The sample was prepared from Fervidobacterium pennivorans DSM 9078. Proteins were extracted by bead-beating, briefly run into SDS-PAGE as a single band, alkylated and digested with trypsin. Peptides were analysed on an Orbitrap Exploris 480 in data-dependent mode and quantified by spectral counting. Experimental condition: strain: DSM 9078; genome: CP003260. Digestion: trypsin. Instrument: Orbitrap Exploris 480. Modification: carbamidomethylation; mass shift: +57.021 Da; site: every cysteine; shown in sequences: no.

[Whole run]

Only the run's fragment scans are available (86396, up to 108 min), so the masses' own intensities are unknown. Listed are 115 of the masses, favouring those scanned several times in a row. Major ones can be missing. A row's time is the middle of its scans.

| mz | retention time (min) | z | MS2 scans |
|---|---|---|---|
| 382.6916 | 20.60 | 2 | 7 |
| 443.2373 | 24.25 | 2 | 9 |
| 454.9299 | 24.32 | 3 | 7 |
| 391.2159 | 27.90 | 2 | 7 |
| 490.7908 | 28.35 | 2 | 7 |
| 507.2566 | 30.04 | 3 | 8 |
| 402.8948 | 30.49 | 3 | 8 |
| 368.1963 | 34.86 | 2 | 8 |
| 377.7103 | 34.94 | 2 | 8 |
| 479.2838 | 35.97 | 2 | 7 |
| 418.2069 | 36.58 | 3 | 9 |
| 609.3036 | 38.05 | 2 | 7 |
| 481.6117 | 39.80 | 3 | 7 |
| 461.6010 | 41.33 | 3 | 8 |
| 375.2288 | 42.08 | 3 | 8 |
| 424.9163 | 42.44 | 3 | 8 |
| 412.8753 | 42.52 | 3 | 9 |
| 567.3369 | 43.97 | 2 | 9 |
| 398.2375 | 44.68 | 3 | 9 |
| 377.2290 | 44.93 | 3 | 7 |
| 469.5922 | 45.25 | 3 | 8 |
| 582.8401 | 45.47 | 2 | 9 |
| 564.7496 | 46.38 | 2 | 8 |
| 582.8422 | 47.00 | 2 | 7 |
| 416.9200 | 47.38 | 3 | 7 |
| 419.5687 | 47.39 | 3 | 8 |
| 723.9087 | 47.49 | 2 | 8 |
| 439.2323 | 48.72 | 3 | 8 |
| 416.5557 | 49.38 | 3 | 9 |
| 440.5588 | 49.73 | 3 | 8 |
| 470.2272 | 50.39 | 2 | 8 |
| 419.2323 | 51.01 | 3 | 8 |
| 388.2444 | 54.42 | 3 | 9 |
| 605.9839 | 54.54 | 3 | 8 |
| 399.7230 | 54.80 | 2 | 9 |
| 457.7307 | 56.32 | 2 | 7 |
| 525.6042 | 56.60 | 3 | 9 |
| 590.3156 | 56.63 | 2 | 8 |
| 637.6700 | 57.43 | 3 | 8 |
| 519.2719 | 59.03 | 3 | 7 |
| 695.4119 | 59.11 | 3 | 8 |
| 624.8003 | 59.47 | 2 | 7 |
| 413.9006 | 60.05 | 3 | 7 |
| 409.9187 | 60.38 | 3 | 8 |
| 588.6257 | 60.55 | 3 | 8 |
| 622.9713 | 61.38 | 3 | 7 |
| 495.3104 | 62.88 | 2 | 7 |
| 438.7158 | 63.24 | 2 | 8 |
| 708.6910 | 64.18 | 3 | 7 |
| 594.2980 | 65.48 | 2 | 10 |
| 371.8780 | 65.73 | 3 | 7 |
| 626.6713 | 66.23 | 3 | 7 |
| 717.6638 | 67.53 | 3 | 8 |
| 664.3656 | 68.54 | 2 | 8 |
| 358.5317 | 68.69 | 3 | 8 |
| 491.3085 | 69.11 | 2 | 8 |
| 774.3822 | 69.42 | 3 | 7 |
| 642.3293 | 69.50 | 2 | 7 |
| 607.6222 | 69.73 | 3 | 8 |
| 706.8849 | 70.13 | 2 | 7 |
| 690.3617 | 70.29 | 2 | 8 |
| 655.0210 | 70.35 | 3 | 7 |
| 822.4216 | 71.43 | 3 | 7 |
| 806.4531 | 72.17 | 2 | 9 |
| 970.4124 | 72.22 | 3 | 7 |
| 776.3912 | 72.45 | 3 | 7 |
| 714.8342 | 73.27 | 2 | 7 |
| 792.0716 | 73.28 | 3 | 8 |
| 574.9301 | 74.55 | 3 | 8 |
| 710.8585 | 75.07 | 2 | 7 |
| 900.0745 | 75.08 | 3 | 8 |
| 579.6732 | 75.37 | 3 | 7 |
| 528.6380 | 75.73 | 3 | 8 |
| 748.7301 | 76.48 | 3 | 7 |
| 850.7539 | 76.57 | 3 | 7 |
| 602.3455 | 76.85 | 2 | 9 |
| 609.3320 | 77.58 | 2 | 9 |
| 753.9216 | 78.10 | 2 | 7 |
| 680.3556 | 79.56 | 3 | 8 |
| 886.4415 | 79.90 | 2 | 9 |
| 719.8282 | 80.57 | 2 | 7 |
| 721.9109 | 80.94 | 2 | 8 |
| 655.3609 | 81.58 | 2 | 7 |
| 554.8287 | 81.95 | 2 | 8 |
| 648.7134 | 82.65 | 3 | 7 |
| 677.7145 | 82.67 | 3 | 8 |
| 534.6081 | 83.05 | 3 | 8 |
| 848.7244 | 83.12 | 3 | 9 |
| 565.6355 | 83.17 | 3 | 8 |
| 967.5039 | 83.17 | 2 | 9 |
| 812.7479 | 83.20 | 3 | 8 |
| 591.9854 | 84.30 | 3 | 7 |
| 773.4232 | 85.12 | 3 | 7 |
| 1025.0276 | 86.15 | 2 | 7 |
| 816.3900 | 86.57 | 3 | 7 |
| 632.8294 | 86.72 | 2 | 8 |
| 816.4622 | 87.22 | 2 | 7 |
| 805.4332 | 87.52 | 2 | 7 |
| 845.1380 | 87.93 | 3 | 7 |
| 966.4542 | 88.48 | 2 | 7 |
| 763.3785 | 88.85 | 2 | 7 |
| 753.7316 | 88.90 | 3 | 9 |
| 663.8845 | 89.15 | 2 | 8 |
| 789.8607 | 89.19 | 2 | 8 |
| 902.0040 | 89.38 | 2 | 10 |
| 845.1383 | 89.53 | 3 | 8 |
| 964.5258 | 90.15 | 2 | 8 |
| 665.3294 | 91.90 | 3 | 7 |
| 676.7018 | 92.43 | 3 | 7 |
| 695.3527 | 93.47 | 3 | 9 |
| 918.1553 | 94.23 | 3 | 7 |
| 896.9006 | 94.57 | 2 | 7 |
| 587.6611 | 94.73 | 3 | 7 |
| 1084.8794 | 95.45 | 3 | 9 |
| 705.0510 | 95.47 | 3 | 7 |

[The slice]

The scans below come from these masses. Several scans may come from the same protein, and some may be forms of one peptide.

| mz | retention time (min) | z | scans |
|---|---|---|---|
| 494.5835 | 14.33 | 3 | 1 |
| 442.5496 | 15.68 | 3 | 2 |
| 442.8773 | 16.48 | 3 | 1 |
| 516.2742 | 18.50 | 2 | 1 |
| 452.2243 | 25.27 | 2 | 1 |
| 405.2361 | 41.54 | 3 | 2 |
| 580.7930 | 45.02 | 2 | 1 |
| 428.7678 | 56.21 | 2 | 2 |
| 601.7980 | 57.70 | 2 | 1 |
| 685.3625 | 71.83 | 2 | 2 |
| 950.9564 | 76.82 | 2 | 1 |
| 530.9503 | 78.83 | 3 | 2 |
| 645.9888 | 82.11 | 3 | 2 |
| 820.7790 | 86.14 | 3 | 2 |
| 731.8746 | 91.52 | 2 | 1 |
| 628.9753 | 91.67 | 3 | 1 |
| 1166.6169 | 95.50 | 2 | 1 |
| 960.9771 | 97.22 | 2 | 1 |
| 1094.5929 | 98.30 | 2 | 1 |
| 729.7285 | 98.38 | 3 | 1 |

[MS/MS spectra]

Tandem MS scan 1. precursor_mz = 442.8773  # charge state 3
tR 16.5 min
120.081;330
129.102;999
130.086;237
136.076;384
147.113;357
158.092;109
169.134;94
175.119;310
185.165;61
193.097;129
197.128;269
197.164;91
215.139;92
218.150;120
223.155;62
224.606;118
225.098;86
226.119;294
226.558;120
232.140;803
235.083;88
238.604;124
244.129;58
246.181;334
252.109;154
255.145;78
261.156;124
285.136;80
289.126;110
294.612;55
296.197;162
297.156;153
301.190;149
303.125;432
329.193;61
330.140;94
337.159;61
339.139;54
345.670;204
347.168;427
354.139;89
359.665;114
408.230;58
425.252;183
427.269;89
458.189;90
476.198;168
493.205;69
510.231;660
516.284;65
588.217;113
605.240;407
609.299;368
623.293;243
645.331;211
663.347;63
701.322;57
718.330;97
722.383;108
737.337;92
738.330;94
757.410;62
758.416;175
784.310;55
First choice: NHSHEIVYN(deam)GR (prob. 0.99)
From: PAS domain S-box (Ferpe_1899, H9UEK5)
Interpreted peaks: 136.076 -> imm(Y), 158.092 -> y1-17, 175.119 -> y1, 225.098 -> internal HS, 232.140 -> y2, 235.083 -> b2-17, 238.604 -> b4(2+), 252.109 -> b2, 294.612 -> b5-17(2+), 303.125 -> b5(2+), 330.140 -> y3-17, 339.139 -> b3, 347.168 -> y3, 354.139 -> internal SHE, 359.665 -> b6(2+), 458.189 -> b4-18, 476.198 -> b4, 493.205 -> y4-17, 510.231 -> y4, 588.217 -> b5-17, 605.240 -> b5, 609.299 -> y5, 718.330 -> b6, 722.383 -> y6

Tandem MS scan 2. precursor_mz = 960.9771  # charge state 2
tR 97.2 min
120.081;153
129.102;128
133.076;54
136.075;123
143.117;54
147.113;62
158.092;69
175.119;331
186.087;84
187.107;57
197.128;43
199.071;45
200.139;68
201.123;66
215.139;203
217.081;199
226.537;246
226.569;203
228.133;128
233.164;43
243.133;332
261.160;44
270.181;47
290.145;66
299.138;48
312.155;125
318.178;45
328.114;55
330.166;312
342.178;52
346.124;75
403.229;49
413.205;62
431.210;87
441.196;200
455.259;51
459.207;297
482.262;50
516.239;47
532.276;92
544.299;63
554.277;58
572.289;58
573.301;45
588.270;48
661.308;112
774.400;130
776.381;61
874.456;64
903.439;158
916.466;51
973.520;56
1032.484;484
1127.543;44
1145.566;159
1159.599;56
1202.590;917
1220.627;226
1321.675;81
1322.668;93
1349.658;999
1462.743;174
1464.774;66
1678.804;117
First choice: LESEIFGIEEIEEIDR (prob. 0.99)
From: PAS domain S-box (Ferpe_1899, H9UEK5)
Interpreted peaks: 120.081 -> imm(F), 158.092 -> y1-17, 175.119 -> y1, 199.071 -> internal ES-18, 215.139 -> a2, 217.081 -> internal ES, 233.164 -> internal IF-28, 243.133 -> b2, 261.160 -> internal IF, 290.145 -> y2, 312.155 -> b3-18, 318.178 -> internal IFG, 328.114 -> internal ESE-18, 330.166 -> b3, 346.124 -> internal ESE, 403.229 -> y3, 431.210 -> a4, 441.196 -> b4-18, 459.207 -> b4, 532.276 -> y4, 544.299 -> a5, 554.277 -> b5-18, 572.289 -> b5, 661.308 -> y5, 774.400 -> y6, 776.381 -> b7, 903.439 -> y7, 1032.484 -> y8, 1145.566 -> y9, 1202.590 -> y10, 1349.658 -> y11, 1462.743 -> y12, 1678.804 -> y14

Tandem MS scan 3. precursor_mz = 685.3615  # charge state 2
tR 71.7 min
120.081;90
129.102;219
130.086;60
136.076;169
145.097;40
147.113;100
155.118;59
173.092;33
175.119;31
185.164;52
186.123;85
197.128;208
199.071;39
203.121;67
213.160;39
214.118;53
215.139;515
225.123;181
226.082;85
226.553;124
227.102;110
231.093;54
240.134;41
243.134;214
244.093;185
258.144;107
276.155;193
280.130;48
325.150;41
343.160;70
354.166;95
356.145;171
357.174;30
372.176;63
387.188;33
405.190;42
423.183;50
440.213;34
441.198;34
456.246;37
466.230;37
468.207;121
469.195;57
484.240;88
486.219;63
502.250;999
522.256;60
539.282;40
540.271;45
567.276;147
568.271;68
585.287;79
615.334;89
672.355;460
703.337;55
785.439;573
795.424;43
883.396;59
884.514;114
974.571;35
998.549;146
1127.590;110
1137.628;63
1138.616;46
First choice: ELENVLGLPEEK (prob. 0.99)
From: PAS domain S-box (Ferpe_1899, H9UEK5)
Interpreted peaks: 129.102 -> y1-18, 130.086 -> y1-17, 147.113 -> y1, 185.164 -> internal VL-28, 186.123 -> internal NV-28, 213.160 -> internal VL, 214.118 -> internal NV, 215.139 -> a2, 225.123 -> b2-18, 226.082 -> internal EN-18, 227.102 -> internal PE, 243.134 -> b2, 244.093 -> internal EN, 258.144 -> y2-18, 276.155 -> y2, 325.150 -> internal ENV-18, 343.160 -> internal ENV, 354.166 -> b3-18, 356.145 -> internal PEE, 357.174 -> internal LEN, 372.176 -> b3, 387.188 -> y3-18, 456.246 -> internal LENV, 468.207 -> b4-18, 469.195 -> b4-17, 484.240 -> y4-18, 486.219 -> b4, 502.250 -> y4, 567.276 -> b5-18, 585.287 -> b5, 615.334 -> y5, 672.355 -> y6, 785.439 -> y7, 884.514 -> y8, 998.549 -> y9, 1127.590 -> y10

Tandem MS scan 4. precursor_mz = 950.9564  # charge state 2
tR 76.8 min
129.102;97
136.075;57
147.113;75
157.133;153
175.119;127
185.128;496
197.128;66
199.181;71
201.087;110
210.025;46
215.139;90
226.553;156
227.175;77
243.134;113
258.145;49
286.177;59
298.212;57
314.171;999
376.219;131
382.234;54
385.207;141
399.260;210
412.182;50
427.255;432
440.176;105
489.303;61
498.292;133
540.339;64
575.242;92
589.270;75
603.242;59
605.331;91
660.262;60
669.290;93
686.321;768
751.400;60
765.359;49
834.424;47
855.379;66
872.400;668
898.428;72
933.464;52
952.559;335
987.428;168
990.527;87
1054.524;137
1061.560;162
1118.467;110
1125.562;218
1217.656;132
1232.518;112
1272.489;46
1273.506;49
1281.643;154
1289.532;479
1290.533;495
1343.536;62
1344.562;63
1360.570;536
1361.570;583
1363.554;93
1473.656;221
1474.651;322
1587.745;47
First choice: LGDGNYGVAGVM(ox)FDITQK (prob. 0.90)
From: PAS domain S-box (Ferpe_1899, H9UEK5)
Interpreted peaks: 129.102 -> y1-18, 136.075 -> imm(Y), 147.113 -> y1, 258.145 -> a3, 376.219 -> y3, 440.176 -> b5-17, 489.303 -> y4, 603.242 -> b6-17, 660.262 -> b7-17, 751.400 -> y6, 898.428 -> y7, 990.527 -> y9-64, 1054.524 -> y9, 1061.560 -> y10-64, 1125.562 -> y10, 1217.656 -> y12-64, 1281.643 -> y12
Probably mixed in: IAEIIAGNMDWPGNNER (2+, m/z 950.45): 175.119 -> y1, 185.128 -> b2, 314.171 -> b3, 427.255 -> b4, 540.339 -> b5, 589.270 -> y5, 686.321 -> y6, 872.400 -> y7, 987.428 -> y8, 1118.467 -> y9, 1232.518 -> y10, 1289.532 -> y11, 1360.570 -> y12, 1473.656 -> y13

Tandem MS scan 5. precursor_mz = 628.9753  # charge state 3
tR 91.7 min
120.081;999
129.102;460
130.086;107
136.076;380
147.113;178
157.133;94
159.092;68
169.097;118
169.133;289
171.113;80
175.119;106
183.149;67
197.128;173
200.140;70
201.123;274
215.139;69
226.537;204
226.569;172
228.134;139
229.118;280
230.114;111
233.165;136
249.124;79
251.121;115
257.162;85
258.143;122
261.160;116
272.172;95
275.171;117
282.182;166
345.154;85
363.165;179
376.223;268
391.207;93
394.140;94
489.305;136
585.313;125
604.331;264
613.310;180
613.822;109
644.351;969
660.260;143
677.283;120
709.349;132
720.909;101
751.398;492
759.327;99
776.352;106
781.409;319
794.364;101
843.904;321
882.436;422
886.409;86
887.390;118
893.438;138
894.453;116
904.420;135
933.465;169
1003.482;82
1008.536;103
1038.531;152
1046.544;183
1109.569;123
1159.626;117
Against scan 4, this peptide measures about 15.99 Da lighter. Recurring here: scan 4's y1, y3, y4 and y6. Moved by the same mass: that scan's y7 to 882.436, y9 to 1038.531, y10 to 1109.569.
First choice: LGDGNYGVAGVMFDITQK (prob. 0.99)
From: PAS domain S-box (Ferpe_1899, H9UEK5)
Interpreted peaks: 120.081 -> imm(F), 129.102 -> y1-18, 130.086 -> y1-17, 136.076 -> imm(Y), 147.113 -> y1, 171.113 -> b2, 228.134 -> internal GVA, 257.162 -> y2-18, 258.143 -> a3, 275.171 -> y2, 376.223 -> y3, 489.305 -> y4, 604.331 -> y5, 660.260 -> b7-17, 677.283 -> b7, 751.398 -> y6, 759.327 -> b8-17, 776.352 -> b8, 882.436 -> y7, 886.409 -> y17(2+), 887.390 -> b10-17, 904.420 -> b10, 1003.482 -> b11, 1038.531 -> y9, 1109.569 -> y10

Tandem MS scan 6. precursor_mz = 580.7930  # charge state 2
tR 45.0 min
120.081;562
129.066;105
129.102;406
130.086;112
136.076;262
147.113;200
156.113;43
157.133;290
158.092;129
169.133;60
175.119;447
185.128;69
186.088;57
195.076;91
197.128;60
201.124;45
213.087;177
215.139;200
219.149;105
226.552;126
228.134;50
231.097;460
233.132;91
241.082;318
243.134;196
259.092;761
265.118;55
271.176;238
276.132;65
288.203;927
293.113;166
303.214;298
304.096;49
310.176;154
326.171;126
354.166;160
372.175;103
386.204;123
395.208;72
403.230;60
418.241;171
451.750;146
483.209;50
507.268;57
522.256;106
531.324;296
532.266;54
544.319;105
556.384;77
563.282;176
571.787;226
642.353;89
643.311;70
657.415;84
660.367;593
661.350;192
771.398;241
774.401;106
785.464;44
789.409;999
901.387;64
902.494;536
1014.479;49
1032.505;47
First choice: EEIEEIDRK (prob. 0.99)
From: PAS domain S-box (Ferpe_1899, H9UEK5)
Interpreted peaks: 129.102 -> y1-18, 130.086 -> y1-17, 147.113 -> y1, 215.139 -> internal EI-28, 231.097 -> a2, 241.082 -> b2-18, 243.134 -> internal EI, 259.092 -> b2, 303.214 -> y2, 354.166 -> b3-18, 372.175 -> b3, 386.204 -> y6-18(2+), 395.208 -> y6(2+), 418.241 -> y3, 451.750 -> y7(2+), 483.209 -> b4-18, 507.268 -> y8-18(2+), 531.324 -> y4, 571.787 -> parent-18(2+), 642.353 -> y5-18, 660.367 -> y5, 771.398 -> y6-18, 789.409 -> y6, 902.494 -> y7, 1014.479 -> b8

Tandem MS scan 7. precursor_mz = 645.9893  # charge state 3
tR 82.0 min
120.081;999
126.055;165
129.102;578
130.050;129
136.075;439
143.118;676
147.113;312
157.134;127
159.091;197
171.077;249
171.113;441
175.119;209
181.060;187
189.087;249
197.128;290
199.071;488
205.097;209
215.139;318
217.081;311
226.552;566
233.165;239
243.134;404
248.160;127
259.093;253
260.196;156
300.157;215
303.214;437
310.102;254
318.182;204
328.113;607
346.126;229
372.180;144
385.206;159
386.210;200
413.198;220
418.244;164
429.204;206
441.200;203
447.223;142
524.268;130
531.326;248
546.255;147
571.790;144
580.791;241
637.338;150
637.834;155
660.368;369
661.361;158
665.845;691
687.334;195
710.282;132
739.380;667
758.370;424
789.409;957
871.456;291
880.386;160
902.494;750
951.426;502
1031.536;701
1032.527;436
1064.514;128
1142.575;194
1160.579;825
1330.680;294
Relative to scan 6, the neutral mass is about 775.37 Da heavier. The peaks in common include that scan's y1, y2, y3, y4, y5, y6 and y7.
First choice: ESEIFGIEEIEEIDRK (prob. 0.99)
From: PAS domain S-box (Ferpe_1899, H9UEK5)
Interpreted peaks: 120.081 -> imm(F), 129.102 -> y1-18, 143.118 -> internal GI-28, 147.113 -> y1, 171.113 -> internal GI, 189.087 -> a2, 199.071 -> b2-18, 205.097 -> internal FG, 215.139 -> internal EI-28, 217.081 -> b2, 243.134 -> internal EI, 259.093 -> internal EE, 300.157 -> internal GIE, 303.214 -> y2, 318.182 -> internal IFG, 328.113 -> b3-18, 346.126 -> b3, 418.244 -> y3, 441.200 -> b4-18, 447.223 -> internal EIFG, 531.326 -> y4, 571.790 -> y9-18(2+), 580.791 -> y9(2+), 637.338 -> y10(2+), 637.834 -> y10(2+) 13C, 660.368 -> y5, 665.845 -> y11(2+), 739.380 -> y12(2+), 758.370 -> b7-18, 789.409 -> y6, 902.494 -> y7, 1031.536 -> y8, 1142.575 -> y9-18, 1160.579 -> y9, 1330.680 -> y11
Probably mixed in: NGEHASNLGALIAYEFTK (3+, m/z 645.66): 248.160 -> y2, 524.268 -> y4, 687.334 -> y5, 710.282 -> b7, 871.456 -> y7, 880.386 -> b9, 951.426 -> b10, 1064.514 -> b11

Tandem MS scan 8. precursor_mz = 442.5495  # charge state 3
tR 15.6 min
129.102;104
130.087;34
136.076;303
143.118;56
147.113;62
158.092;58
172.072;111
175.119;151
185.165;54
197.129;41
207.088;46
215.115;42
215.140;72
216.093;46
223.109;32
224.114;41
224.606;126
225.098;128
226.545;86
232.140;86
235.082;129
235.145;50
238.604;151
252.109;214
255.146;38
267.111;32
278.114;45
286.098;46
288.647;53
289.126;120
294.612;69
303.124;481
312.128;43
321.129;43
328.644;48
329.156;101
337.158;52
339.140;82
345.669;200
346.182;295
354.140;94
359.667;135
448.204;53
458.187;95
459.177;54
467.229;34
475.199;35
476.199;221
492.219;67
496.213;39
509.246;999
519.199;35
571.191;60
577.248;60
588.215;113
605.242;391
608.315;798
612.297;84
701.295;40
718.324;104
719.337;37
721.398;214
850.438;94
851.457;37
Relative to scan 1, this peptide measures about 0.98 Da lighter. The peaks in common include scan 1's b4, b4(2+), b5, b5(2+), b6, b6(2+), y1 and y2. Moved by the same mass: scan 1's y3 to 346.182, y4 to 509.246, y5 to 608.315, y6 to 721.398.
First choice: NHSHEIVYNGR (prob. 0.99)
From: PAS domain S-box (Ferpe_1899, H9UEK5)
Interpreted peaks: 136.076 -> imm(Y), 158.092 -> y1-17, 172.072 -> internal NG, 175.119 -> y1, 207.088 -> internal HS-18, 215.115 -> y2-17, 224.114 -> a2, 225.098 -> internal HS, 232.140 -> y2, 235.082 -> b2-17, 238.604 -> b4(2+), 252.109 -> b2, 267.111 -> internal HE, 278.114 -> internal YN, 294.612 -> b5-17(2+), 303.124 -> b5(2+), 321.129 -> b3-18, 329.156 -> y3-17, 339.140 -> b3, 346.182 -> y3, 354.140 -> internal SHE, 359.667 -> b6(2+), 448.204 -> a4, 458.187 -> b4-18, 459.177 -> b4-17, 476.199 -> b4, 492.219 -> y4-17, 509.246 -> y4, 577.248 -> a5, 588.215 -> b5-17, 605.242 -> b5, 608.315 -> y5, 701.295 -> b6-17, 718.324 -> b6, 721.398 -> y6, 850.438 -> y7

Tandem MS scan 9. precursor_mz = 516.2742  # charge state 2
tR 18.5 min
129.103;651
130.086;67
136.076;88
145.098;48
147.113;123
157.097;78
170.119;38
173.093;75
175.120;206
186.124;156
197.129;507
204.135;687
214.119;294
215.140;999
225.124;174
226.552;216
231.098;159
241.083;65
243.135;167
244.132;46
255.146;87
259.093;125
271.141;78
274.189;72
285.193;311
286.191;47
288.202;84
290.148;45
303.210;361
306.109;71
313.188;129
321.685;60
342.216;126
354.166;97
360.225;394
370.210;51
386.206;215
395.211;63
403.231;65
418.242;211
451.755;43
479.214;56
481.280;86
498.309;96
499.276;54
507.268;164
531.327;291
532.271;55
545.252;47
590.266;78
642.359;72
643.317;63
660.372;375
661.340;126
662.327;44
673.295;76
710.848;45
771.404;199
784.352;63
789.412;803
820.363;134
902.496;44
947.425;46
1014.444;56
Compared with scan 6, this peptide measures about 129.04 Da lighter. Shared peaks include scan 6's y1, y3, y4, y5, y6, y6(2+), y7 and y7(2+). Shifted by that mass: that scan's b3 to 243.135 (b2 here).
First choice: EIEEIDRK (prob. 0.99)
From: PAS domain S-box (Ferpe_1899, H9UEK5)
Interpreted peaks: 129.103 -> y1-18, 130.086 -> y1-17, 147.113 -> y1, 215.140 -> a2, 225.124 -> b2-18, 231.098 -> internal EE-28, 241.083 -> internal EE-18, 243.135 -> b2, 259.093 -> internal EE, 286.191 -> y2-17, 321.685 -> y5-18(2+), 354.166 -> b3-18, 386.206 -> y6-18(2+), 395.211 -> y6(2+), 418.242 -> y3, 451.755 -> y7(2+), 507.268 -> parent-18(2+), 531.327 -> y4, 642.359 -> y5-18, 660.372 -> y5, 771.404 -> y6-18, 789.412 -> y6, 902.496 -> y7

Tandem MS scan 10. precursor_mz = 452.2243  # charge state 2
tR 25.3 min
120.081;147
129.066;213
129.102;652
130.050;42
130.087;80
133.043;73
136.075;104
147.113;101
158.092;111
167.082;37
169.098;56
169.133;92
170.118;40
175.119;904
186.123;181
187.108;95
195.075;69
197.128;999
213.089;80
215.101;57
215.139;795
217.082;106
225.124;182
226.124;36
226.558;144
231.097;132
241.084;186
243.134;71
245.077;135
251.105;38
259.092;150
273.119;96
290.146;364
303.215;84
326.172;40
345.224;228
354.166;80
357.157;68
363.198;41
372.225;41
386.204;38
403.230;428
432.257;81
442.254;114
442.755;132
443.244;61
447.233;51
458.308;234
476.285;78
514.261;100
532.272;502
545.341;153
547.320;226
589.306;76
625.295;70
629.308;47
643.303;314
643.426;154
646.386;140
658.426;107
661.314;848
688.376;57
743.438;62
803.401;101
Against scan 9, the neutral mass is about 128.10 Da lighter. Shared peaks include scan 9's b2. Shifted by that mass: that scan's y3 to 290.146 (y2 here), y4 to 403.230 (y3 here), y5 to 532.272 (y4 here), y6 to 661.314 (y5 here).
First choice: EIEEIDR (prob. 0.99)
From: PAS domain S-box (Ferpe_1899, H9UEK5)
Interpreted peaks: 158.092 -> y1-17, 175.119 -> y1, 215.139 -> a2, 225.124 -> b2-18, 231.097 -> internal EE-28, 241.084 -> internal EE-18, 243.134 -> b2, 259.092 -> internal EE, 273.119 -> y2-17, 290.146 -> y2, 354.166 -> b3-18, 386.204 -> y3-17, 403.230 -> y3, 514.261 -> y4-18, 532.272 -> y4, 643.303 -> y5-18, 661.314 -> y5

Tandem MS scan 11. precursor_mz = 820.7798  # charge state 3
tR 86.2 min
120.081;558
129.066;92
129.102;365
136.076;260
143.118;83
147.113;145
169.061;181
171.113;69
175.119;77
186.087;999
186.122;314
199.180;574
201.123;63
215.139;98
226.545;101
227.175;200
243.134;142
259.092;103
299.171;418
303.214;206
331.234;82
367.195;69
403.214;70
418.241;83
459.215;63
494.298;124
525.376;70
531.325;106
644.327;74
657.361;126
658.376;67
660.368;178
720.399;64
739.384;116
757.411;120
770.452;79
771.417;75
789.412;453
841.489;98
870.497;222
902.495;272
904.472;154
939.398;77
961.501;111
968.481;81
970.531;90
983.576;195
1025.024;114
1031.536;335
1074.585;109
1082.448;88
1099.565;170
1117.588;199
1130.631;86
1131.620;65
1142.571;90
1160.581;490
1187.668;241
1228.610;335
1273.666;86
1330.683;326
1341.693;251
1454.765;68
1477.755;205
Relative to scan 7, this peptide measures about 524.37 Da heavier. Shared peaks include scan 7's y4, y5, y6, y7, y8, y9, y11 and y12(2+). Shifted by that mass: scan 7's b3 to 870.497 (b8 here).
First choice: IIGKLESEIFGIEEIEEIDRK (prob. 0.99)
From: PAS domain S-box (Ferpe_1899, H9UEK5)
Interpreted peaks: 120.081 -> imm(F), 129.102 -> y1-18, 143.118 -> internal IG-28, 147.113 -> y1, 171.113 -> internal IG, 186.122 -> internal GK, 199.180 -> a2, 215.139 -> internal LE-28, 227.175 -> b2, 243.134 -> internal LE, 259.092 -> internal EE, 303.214 -> y2, 418.241 -> y3, 525.376 -> b5, 531.325 -> y4, 660.368 -> y5, 739.384 -> y12(2+), 771.417 -> b14-17(2+), 789.412 -> y6, 870.497 -> b8, 902.495 -> y7, 968.481 -> y16(2+), 983.576 -> b9, 1025.024 -> y17(2+), 1031.536 -> y8, 1117.588 -> y19(2+), 1142.571 -> y9-18, 1160.581 -> y9, 1187.668 -> b11, 1273.666 -> y10, 1330.683 -> y11, 1477.755 -> y12
Probably mixed in: GQIIEEEALYYALK (2+, m/z 820.43): 186.087 -> b2, 299.171 -> b3, 331.234 -> y3, 494.298 -> y4, 657.361 -> y5, 970.531 -> y8, 1099.565 -> y9, 1228.610 -> y10, 1341.693 -> y11

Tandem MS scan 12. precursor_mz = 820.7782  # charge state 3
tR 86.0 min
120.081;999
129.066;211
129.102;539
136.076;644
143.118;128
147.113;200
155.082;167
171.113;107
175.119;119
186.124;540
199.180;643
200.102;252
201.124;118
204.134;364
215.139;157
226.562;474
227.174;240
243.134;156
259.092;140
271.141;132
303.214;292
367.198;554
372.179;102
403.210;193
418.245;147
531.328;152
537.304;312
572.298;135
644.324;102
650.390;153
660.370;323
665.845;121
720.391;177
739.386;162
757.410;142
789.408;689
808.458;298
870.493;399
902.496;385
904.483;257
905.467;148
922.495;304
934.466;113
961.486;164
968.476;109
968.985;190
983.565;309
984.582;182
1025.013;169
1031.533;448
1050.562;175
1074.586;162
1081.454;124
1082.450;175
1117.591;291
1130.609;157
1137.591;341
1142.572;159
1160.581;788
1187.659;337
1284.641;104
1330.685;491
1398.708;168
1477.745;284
Same precursor as scan 11 and at about the same time. Recurring here: that scan's y8, y9, y11, y12, y12(2+), y16(2+), y17(2+) and y19(2+).
First choice: IIGKLESEIFGIEEIEEIDRK (prob. 0.99)
From: PAS domain S-box (Ferpe_1899, H9UEK5)
Interpreted peaks: 120.081 -> imm(F), 129.102 -> y1-18, 143.118 -> internal IG-28, 147.113 -> y1, 171.113 -> internal IG, 186.124 -> internal GK, 199.180 -> a2, 215.139 -> internal LE-28, 227.174 -> b2, 243.134 -> internal LE, 259.092 -> internal EE, 303.214 -> y2, 372.179 -> internal IEE, 418.245 -> y3, 531.328 -> y4, 660.370 -> y5, 665.845 -> y11(2+), 739.386 -> y12(2+), 789.408 -> y6, 870.493 -> b8, 902.496 -> y7, 968.476 -> y16(2+), 968.985 -> y16(2+) 13C, 983.565 -> b9, 1025.013 -> y17(2+), 1031.533 -> y8, 1117.591 -> y19(2+), 1142.572 -> y9-18, 1160.581 -> y9, 1187.659 -> b11, 1330.685 -> y11, 1477.745 -> y12
Probably mixed in: GAAYTTVGNVMNFSQNGTLGIYGK (3+, m/z 821.74): 129.066 -> b2, 200.102 -> b3, 204.134 -> y2, 367.198 -> y3, 537.304 -> y5, 650.390 -> y6, 808.458 -> y8, 922.495 -> y9, 934.466 -> b10, 1050.562 -> y10, 1137.591 -> y11, 1398.708 -> y13

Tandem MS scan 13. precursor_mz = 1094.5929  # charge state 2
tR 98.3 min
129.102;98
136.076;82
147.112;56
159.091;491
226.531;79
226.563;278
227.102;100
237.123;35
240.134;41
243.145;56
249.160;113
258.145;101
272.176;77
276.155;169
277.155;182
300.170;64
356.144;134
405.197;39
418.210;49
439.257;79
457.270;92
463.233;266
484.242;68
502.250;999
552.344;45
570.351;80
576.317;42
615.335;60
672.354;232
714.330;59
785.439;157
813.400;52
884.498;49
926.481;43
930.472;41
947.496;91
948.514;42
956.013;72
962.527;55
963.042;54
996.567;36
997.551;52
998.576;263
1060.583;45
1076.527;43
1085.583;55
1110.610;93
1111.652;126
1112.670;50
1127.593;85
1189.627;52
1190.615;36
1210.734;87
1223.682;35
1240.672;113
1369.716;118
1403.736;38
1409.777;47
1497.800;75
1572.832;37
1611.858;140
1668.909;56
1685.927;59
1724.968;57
First choice: YLWINKELENVLGLPEEK picked at isotope +1 (prob. 0.99)
From: PAS domain S-box (Ferpe_1899, H9UEK5)
Interpreted peaks: 129.102 -> y1-18, 136.076 -> imm(Y), 147.112 -> y1, 159.091 -> imm(W), 227.102 -> internal PE, 243.145 -> internal NK, 249.160 -> a2, 258.145 -> y2-18, 272.176 -> internal LW-28, 276.155 -> y2, 277.155 -> b2, 300.170 -> internal LW, 356.144 -> internal PEE, 405.197 -> y3, 463.233 -> b3, 484.242 -> y4-18, 502.250 -> y4, 576.317 -> b4, 615.335 -> y5, 672.354 -> y6, 785.439 -> y7, 930.472 -> b7-17, 947.496 -> b7, 956.013 -> y16(2+), 1060.583 -> b8, 1085.583 -> parent-17(2+), 1127.593 -> y10, 1189.627 -> b9, 1240.672 -> y11, 1369.716 -> y12, 1497.800 -> y13, 1572.832 -> b13, 1611.858 -> y14, 1668.909 -> b14-17, 1685.927 -> b14

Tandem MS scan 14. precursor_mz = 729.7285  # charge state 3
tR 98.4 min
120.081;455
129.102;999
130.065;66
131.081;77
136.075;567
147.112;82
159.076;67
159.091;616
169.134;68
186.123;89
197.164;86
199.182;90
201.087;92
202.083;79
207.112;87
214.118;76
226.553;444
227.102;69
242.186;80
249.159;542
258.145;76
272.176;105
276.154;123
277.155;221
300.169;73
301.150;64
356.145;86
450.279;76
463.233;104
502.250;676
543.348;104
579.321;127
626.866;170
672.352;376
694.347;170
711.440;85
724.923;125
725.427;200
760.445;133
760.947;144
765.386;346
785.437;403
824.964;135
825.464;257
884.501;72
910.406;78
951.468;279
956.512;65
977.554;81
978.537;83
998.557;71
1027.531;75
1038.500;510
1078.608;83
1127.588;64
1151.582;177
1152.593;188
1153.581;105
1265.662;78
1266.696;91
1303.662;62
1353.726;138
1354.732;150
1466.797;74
Compared with scan 3, the neutral mass is about 817.46 Da heavier. Recurring here: scan 3's y1, y2, y4, y6, y7, y8, y9 and y10. Shifted by that mass: scan 3's b4 to 1303.662 (b10 here).
First choice: YLWINKELENVLGLPEEK (prob. 0.99)
From: PAS domain S-box (Ferpe_1899, H9UEK5)
Interpreted peaks: 129.102 -> y1-18, 136.075 -> imm(Y), 147.112 -> y1, 159.091 -> imm(W), 249.159 -> a2, 258.145 -> y2-18, 276.154 -> y2, 277.155 -> b2, 356.145 -> internal PEE, 463.233 -> b3, 502.250 -> y4, 672.352 -> y6, 785.437 -> y7, 884.501 -> y8, 956.512 -> b16(2+), 998.557 -> y9, 1127.588 -> y10, 1303.662 -> b10
Probably mixed in: ASFSNVLLSSTTDFDIVIKK (3+, m/z 729.06): 159.076 -> b2, 1078.608 -> y9, 1266.696 -> y11, 1353.726 -> y12, 1466.797 -> y13

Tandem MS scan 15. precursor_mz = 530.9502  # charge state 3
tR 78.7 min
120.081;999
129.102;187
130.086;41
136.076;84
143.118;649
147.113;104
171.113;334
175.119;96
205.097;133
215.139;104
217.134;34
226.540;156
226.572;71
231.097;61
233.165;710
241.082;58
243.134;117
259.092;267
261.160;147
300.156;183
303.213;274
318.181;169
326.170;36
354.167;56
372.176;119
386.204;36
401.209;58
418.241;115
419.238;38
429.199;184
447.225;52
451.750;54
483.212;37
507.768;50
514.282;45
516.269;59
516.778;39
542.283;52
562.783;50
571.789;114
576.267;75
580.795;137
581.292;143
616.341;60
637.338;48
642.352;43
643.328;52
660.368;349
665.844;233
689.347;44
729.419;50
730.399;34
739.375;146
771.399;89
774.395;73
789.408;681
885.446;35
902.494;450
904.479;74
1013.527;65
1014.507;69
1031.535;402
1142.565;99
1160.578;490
Against scan 7, this peptide measures about 345.12 Da lighter. Shared peaks include that scan's y6, y7, y8, y9, y9(2+), y10(2+), y11(2+) and y12(2+).
First choice: IFGIEEIEEIDRK (prob. 0.99)
From: PAS domain S-box (Ferpe_1899, H9UEK5)
Interpreted peaks: 120.081 -> imm(F), 129.102 -> y1-18, 130.086 -> y1-17, 143.118 -> internal GI-28, 147.113 -> y1, 171.113 -> internal GI, 205.097 -> internal FG, 215.139 -> internal IE-28, 231.097 -> internal EE-28, 233.165 -> a2, 241.082 -> internal EE-18, 243.134 -> internal IE, 259.092 -> internal EE, 261.160 -> b2, 300.156 -> internal GIE, 303.213 -> y2, 318.181 -> b3, 354.167 -> internal IEE-18, 372.176 -> internal IEE, 386.204 -> y6-18(2+), 401.209 -> y3-17, 418.241 -> y3, 429.199 -> internal GIEE, 447.225 -> internal FGIE, 451.750 -> y7(2+), 516.269 -> y8(2+), 571.789 -> y9-18(2+), 580.795 -> y9(2+), 581.292 -> y9(2+) 13C, 637.338 -> y10(2+), 642.352 -> y5-18, 660.368 -> y5, 665.844 -> y11(2+), 689.347 -> b6, 739.375 -> y12(2+), 771.399 -> y6-18, 789.408 -> y6, 902.494 -> y7, 1013.527 -> y8-18, 1014.507 -> y8-17, 1031.535 -> y8, 1142.565 -> y9-18, 1160.578 -> y9

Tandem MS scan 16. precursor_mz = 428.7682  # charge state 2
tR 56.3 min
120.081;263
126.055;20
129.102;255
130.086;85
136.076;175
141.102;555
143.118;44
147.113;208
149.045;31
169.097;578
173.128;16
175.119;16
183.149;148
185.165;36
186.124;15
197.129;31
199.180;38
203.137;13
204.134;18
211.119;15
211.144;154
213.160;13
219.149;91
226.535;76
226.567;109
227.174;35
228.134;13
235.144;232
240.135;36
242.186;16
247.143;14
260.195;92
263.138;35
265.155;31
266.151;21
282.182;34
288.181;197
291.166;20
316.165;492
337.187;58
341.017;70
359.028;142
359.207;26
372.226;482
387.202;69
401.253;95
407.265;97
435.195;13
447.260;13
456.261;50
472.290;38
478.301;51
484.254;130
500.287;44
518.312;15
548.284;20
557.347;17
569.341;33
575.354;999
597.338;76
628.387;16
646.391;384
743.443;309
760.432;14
First choice: LPAPAFIK (prob. 0.99)
From: PAS domain S-box (Ferpe_1899, H9UEK5)
Interpreted peaks: 120.081 -> imm(F), 129.102 -> y1-18, 130.086 -> y1-17, 141.102 -> internal PA-28, 147.113 -> y1, 169.097 -> internal PA, 183.149 -> a2, 211.144 -> b2, 240.135 -> internal APA, 242.186 -> y2-18, 260.195 -> y2, 266.151 -> internal PAP, 282.182 -> b3, 288.181 -> y5(2+), 316.165 -> internal PAF, 337.187 -> internal PAPA, 372.226 -> y7(2+), 387.202 -> internal APAF, 407.265 -> y3, 478.301 -> y4, 484.254 -> internal PAPAF, 569.341 -> a6, 575.354 -> y5, 597.338 -> b6, 646.391 -> y6, 743.443 -> y7

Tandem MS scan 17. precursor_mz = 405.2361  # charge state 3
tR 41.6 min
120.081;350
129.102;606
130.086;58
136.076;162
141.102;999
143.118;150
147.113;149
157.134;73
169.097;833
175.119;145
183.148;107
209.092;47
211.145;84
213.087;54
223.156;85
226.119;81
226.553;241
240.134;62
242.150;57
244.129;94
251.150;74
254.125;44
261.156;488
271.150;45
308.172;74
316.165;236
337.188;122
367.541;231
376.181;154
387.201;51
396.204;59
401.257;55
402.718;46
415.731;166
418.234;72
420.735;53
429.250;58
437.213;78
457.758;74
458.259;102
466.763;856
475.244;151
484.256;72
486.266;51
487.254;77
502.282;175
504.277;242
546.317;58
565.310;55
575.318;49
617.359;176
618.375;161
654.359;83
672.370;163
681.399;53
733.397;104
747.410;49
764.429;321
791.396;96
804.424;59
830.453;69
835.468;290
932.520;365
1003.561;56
Relative to scan 16, the neutral mass is about 357.16 Da heavier. Shared peaks include scan 16's b2 and y1. Moved by the same mass, divided by the ion's charge: scan 16's y2 to 617.359 (y5 here), y3 to 764.429 (y6 here), y4 to 835.468 (y7 here), y5 to 932.520 (y8 here), y5(2+) to 466.763 (y8(2+) here).
First choice: LPAPAFIKDNK (prob. 0.99)
From: PAS domain S-box (Ferpe_1899, H9UEK5)
Interpreted peaks: 120.081 -> imm(F), 129.102 -> y1-18, 130.086 -> y1-17, 141.102 -> internal PA-28, 147.113 -> y1, 169.097 -> internal PA, 183.148 -> a2, 211.145 -> b2, 240.134 -> internal APA, 244.129 -> y2-17, 261.156 -> y2, 316.165 -> internal PAF, 337.188 -> internal PAPA, 367.541 -> y10(3+), 376.181 -> y3, 387.201 -> internal APAF, 418.234 -> y7(2+), 429.250 -> internal PAFI, 457.758 -> y8-18(2+), 466.763 -> y8(2+), 484.256 -> internal PAPAF, 486.266 -> y4-18, 487.254 -> y4-17, 502.282 -> y9(2+), 504.277 -> y4, 617.359 -> y5, 672.370 -> internal PAFIKD, 747.410 -> y6-17, 764.429 -> y6, 835.468 -> y7, 932.520 -> y8, 1003.561 -> y9

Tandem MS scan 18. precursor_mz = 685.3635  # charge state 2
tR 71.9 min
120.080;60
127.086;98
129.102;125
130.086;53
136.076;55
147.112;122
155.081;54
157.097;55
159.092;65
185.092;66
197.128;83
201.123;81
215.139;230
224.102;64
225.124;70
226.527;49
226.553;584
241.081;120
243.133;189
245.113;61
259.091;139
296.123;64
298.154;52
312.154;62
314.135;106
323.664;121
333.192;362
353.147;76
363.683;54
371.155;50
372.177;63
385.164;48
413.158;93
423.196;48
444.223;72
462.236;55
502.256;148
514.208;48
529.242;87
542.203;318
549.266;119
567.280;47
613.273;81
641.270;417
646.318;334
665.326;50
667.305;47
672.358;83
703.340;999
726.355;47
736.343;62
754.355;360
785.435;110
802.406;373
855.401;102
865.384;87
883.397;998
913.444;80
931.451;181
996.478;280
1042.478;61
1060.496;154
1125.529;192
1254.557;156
The same precursor as scan 3 and at about the same time. The peaks in common include that scan's b2, b3, y1, y4, y6 and y7.
First choice: ELENVLGLPEEK (prob. 0.90)
From: PAS domain S-box (Ferpe_1899, H9UEK5)
Interpreted peaks: 129.102 -> y1-18, 130.086 -> y1-17, 147.112 -> y1, 215.139 -> a2, 225.124 -> b2-18, 243.133 -> b2, 372.177 -> b3, 502.256 -> y4, 567.280 -> b5-18, 672.358 -> y6, 785.435 -> y7
Probably mixed in: SMGHEVLEIEEVGPSEWK (3+, m/z 685.99): 333.192 -> y2, 413.158 -> b4, 462.236 -> y3, 542.203 -> b5, 549.266 -> y4, 641.270 -> b6, 646.318 -> y5, 703.340 -> y6, 754.355 -> b7, 802.406 -> y7, 883.397 -> b8, 931.451 -> y8, 996.478 -> b9, 1060.496 -> y9, 1125.529 -> b10, 1254.557 -> b11

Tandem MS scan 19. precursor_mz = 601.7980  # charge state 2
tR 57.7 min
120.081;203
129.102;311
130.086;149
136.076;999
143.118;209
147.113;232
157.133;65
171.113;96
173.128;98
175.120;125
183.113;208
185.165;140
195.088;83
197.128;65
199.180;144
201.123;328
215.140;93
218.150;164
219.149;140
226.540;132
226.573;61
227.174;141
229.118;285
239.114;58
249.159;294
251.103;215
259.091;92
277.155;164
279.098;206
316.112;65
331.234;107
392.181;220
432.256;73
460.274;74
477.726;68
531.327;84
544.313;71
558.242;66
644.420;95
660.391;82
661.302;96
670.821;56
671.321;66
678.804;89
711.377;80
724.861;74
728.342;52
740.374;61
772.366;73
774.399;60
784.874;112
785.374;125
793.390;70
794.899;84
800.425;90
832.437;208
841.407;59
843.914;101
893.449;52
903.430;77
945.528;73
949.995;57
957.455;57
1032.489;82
Relative to scan 2, the neutral mass is about 718.36 Da lighter. The peaks in common include scan 2's y1, y5, y6, y7 and y8.
First choice: GIEEIEEIDR (prob. 0.90)
From: PAS domain S-box (Ferpe_1899, H9UEK5)
Interpreted peaks: 143.118 -> a2, 171.113 -> b2, 175.120 -> y1, 661.302 -> y5, 671.321 -> b6, 774.399 -> y6, 903.430 -> y7, 1032.489 -> y8

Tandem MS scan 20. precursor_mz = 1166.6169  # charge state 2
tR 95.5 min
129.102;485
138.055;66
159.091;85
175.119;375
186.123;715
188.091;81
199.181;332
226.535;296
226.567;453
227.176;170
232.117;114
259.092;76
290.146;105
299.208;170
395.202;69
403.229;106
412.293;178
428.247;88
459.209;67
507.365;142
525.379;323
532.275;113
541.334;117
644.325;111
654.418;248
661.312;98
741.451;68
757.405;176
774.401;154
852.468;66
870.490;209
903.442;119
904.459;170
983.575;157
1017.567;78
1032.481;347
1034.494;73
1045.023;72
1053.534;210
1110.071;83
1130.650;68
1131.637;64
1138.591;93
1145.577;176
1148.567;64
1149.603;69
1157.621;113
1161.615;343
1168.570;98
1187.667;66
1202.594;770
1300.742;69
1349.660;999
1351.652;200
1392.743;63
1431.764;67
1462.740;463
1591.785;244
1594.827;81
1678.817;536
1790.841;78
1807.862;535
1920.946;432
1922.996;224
Against scan 12, the neutral mass is about 128.09 Da lighter. Recurring here: that scan's b2, b8, b9 and b11. Shifted by that mass: scan 12's y2 to 175.119 (y1 here), y3 to 290.146 (y2 here), y4 to 403.229 (y3 here), y5 to 532.275 (y4 here), y6 to 661.312 (y5 here).
First choice: IIGKLESEIFGIEEIEEIDR (prob. 0.99)
From: PAS domain S-box (Ferpe_1899, H9UEK5)
Interpreted peaks: 175.119 -> y1, 186.123 -> internal GK, 199.181 -> a2, 227.176 -> b2, 259.092 -> internal EE, 290.146 -> y2, 299.208 -> internal IGK, 403.229 -> y3, 412.293 -> b4, 459.209 -> internal LESE, 507.365 -> b5-18, 525.379 -> b5, 532.275 -> y4, 654.418 -> b6, 661.312 -> y5, 741.451 -> b7, 774.401 -> y6, 870.490 -> b8, 903.442 -> y7, 983.575 -> b9, 1032.481 -> y8, 1045.023 -> y18-17(2+), 1053.534 -> y18(2+), 1110.071 -> y19(2+), 1130.650 -> b10, 1145.577 -> y9, 1157.621 -> parent-18(2+), 1187.667 -> b11, 1202.594 -> y10, 1300.742 -> b12, 1349.660 -> y11, 1462.740 -> y12, 1591.785 -> y13, 1678.817 -> y14, 1790.841 -> y15-17, 1807.862 -> y15, 1920.946 -> y16

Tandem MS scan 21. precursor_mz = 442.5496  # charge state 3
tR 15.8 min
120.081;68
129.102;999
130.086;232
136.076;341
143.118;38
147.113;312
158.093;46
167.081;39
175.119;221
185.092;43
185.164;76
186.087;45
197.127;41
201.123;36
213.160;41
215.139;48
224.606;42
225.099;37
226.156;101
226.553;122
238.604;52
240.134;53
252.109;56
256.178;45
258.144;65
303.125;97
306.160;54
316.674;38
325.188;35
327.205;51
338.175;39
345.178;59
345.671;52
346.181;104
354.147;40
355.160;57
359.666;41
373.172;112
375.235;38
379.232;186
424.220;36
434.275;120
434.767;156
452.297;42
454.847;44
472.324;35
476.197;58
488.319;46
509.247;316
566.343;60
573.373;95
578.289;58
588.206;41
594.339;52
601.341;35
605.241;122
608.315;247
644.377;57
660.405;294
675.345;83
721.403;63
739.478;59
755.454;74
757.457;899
The same precursor as scan 8 and at about the same time. Shared peaks include scan 8's b5, b5(2+), b6(2+), y1, y3, y4, y5 and y6.
First choice: NHSHEIVYNGR (prob. 0.99)
From: PAS domain S-box (Ferpe_1899, H9UEK5)
Interpreted peaks: 136.076 -> imm(Y), 158.093 -> y1-17, 175.119 -> y1, 238.604 -> b4(2+), 252.109 -> b2, 303.125 -> b5(2+), 346.181 -> y3, 359.666 -> b6(2+), 476.197 -> b4, 509.247 -> y4, 605.241 -> b5, 608.315 -> y5, 721.403 -> y6
Probably mixed in: KPSTVVVR (2+, m/z 443.28): 226.156 -> b2, 472.324 -> y4, 573.373 -> y5, 660.405 -> y6, 757.457 -> y7

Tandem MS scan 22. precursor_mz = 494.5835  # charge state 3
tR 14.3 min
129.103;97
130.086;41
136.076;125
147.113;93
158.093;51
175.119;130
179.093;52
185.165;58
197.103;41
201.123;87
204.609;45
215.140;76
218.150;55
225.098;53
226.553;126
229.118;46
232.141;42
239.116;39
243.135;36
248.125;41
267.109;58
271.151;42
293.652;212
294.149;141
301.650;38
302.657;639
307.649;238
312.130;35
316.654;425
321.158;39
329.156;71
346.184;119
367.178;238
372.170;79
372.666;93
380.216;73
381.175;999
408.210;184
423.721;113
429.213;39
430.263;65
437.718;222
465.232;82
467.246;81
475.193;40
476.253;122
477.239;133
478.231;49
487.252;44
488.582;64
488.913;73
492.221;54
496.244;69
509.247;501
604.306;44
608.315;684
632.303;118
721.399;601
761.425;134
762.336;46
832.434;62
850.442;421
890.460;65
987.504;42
Compared with scan 21, this peptide measures about 156.10 Da heavier. Shared peaks include that scan's y1, y3, y4, y5 and y6. Moved by the same mass, divided by the ion's charge: that scan's b2 to 408.210 (b3 here), b4 to 632.303 (b5 here), b4(2+) to 316.654 (b5(2+) here), b5(2+) to 381.175 (b6(2+) here), b6(2+) to 437.718 (b7(2+) here).
First choice: RNHSHEIVYNGR (prob. 0.99)
From: PAS domain S-box (Ferpe_1899, H9UEK5)
Interpreted peaks: 136.076 -> imm(Y), 158.093 -> y1-17, 175.119 -> y1, 197.103 -> internal HS-28, 204.609 -> b3(2+), 215.140 -> internal EI-28, 225.098 -> internal HS, 232.141 -> y2, 239.116 -> internal HE-28, 243.135 -> internal EI, 248.125 -> b4(2+), 267.109 -> internal HE, 271.151 -> b2, 307.649 -> b5-18(2+), 316.654 -> b5(2+), 329.156 -> y3-17, 346.184 -> y3, 372.170 -> b6-18(2+), 372.666 -> b6-17(2+), 380.216 -> a3, 381.175 -> b6(2+), 408.210 -> b3, 437.718 -> b7(2+), 487.252 -> b8(2+), 488.582 -> parent-18(3+), 488.913 -> parent-17(3+), 492.221 -> y4-17, 509.247 -> y4, 604.306 -> a5, 608.315 -> y5, 632.303 -> b5, 721.399 -> y6, 832.434 -> y7-18, 850.442 -> y7, 987.504 -> y8

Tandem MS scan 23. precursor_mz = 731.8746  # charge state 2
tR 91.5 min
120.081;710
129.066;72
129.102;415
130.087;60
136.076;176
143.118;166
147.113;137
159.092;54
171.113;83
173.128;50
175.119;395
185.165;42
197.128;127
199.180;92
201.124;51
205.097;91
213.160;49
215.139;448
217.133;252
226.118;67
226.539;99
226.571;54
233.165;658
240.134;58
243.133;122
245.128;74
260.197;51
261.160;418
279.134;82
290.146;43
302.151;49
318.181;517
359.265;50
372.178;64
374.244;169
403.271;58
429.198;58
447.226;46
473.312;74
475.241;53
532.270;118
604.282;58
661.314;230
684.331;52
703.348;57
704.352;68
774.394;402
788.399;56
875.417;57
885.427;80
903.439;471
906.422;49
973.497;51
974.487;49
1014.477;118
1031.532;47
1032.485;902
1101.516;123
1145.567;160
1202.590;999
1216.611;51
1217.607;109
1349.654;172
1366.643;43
Relative to scan 15, the neutral mass is about 128.09 Da lighter. The peaks in common include scan 15's b2 and b3. Shifted by that mass: that scan's y2 to 175.119 (y1 here), y3 to 290.146 (y2 here), y5 to 532.270 (y4 here), y6 to 661.314 (y5 here), y7 to 774.394 (y6 here).
First choice: IFGIEEIEEIDR (prob. 0.99)
From: PAS domain S-box (Ferpe_1899, H9UEK5)
Interpreted peaks: 120.081 -> imm(F), 143.118 -> internal GI-28, 171.113 -> internal GI, 175.119 -> y1, 205.097 -> internal FG, 215.139 -> internal IE-28, 233.165 -> a2, 243.133 -> internal IE, 261.160 -> b2, 290.146 -> y2, 318.181 -> b3, 372.178 -> internal IEE, 429.198 -> internal GIEE, 447.226 -> internal FGIE, 532.270 -> y4, 661.314 -> y5, 774.394 -> y6, 885.427 -> y7-18, 903.439 -> y7, 1014.477 -> y8-18, 1032.485 -> y8, 1145.567 -> y9, 1202.590 -> y10, 1349.654 -> y11

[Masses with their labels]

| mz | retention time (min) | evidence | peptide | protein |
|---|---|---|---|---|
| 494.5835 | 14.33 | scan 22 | RNHSHEIVYNGR | PAS domain S-box (H9UEK5) |
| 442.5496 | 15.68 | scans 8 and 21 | NHSHEIVYNGR | PAS domain S-box (H9UEK5) |
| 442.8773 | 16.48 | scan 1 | NHSHEIVYN(deam)GR | PAS domain S-box (H9UEK5) |
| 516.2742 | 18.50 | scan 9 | EIEEIDRK | PAS domain S-box (H9UEK5) |
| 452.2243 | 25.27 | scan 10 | EIEEIDR | PAS domain S-box (H9UEK5) |
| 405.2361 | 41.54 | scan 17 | LPAPAFIKDNK | PAS domain S-box (H9UEK5) |
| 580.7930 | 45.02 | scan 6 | EEIEEIDRK | PAS domain S-box (H9UEK5) |
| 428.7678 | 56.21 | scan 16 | LPAPAFIK | PAS domain S-box (H9UEK5) |
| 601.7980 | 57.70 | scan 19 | GIEEIEEIDR | PAS domain S-box (H9UEK5) |
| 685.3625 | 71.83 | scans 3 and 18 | ELENVLGLPEEK | PAS domain S-box (H9UEK5) |
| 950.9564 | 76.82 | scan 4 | LGDGNYGVAGVM(ox)FDITQK | PAS domain S-box (H9UEK5) |
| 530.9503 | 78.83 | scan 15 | IFGIEEIEEIDRK | PAS domain S-box (H9UEK5) |
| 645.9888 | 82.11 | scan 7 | ESEIFGIEEIEEIDRK | PAS domain S-box (H9UEK5) |
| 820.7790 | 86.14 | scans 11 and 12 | IIGKLESEIFGIEEIEEIDRK | PAS domain S-box (H9UEK5) |
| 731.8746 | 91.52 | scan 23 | IFGIEEIEEIDR | PAS domain S-box (H9UEK5) |
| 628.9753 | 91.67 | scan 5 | LGDGNYGVAGVMFDITQK | PAS domain S-box (H9UEK5) |
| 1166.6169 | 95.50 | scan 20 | IIGKLESEIFGIEEIEEIDR | PAS domain S-box (H9UEK5) |
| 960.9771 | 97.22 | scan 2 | LESEIFGIEEIEEIDR | PAS domain S-box (H9UEK5) |
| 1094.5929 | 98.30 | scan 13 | YLWINKELENVLGLPEEK picked at isotope +1 | PAS domain S-box (H9UEK5) |
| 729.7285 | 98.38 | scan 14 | YLWINKELENVLGLPEEK | PAS domain S-box (H9UEK5) |

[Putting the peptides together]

- Scans 1, 2, 3, 4, 5, 6, 7, 8, 9, 10, 11, 12, 13, 14, 15, 16, 17, 18, 19, 20, 21, 22 and 23: 17 peptides of PAS domain S-box (Ferpe_1899, H9UEK5). These scans cover residues 14-24, 27-65, 71-82 and 93-110 of its 408 residues.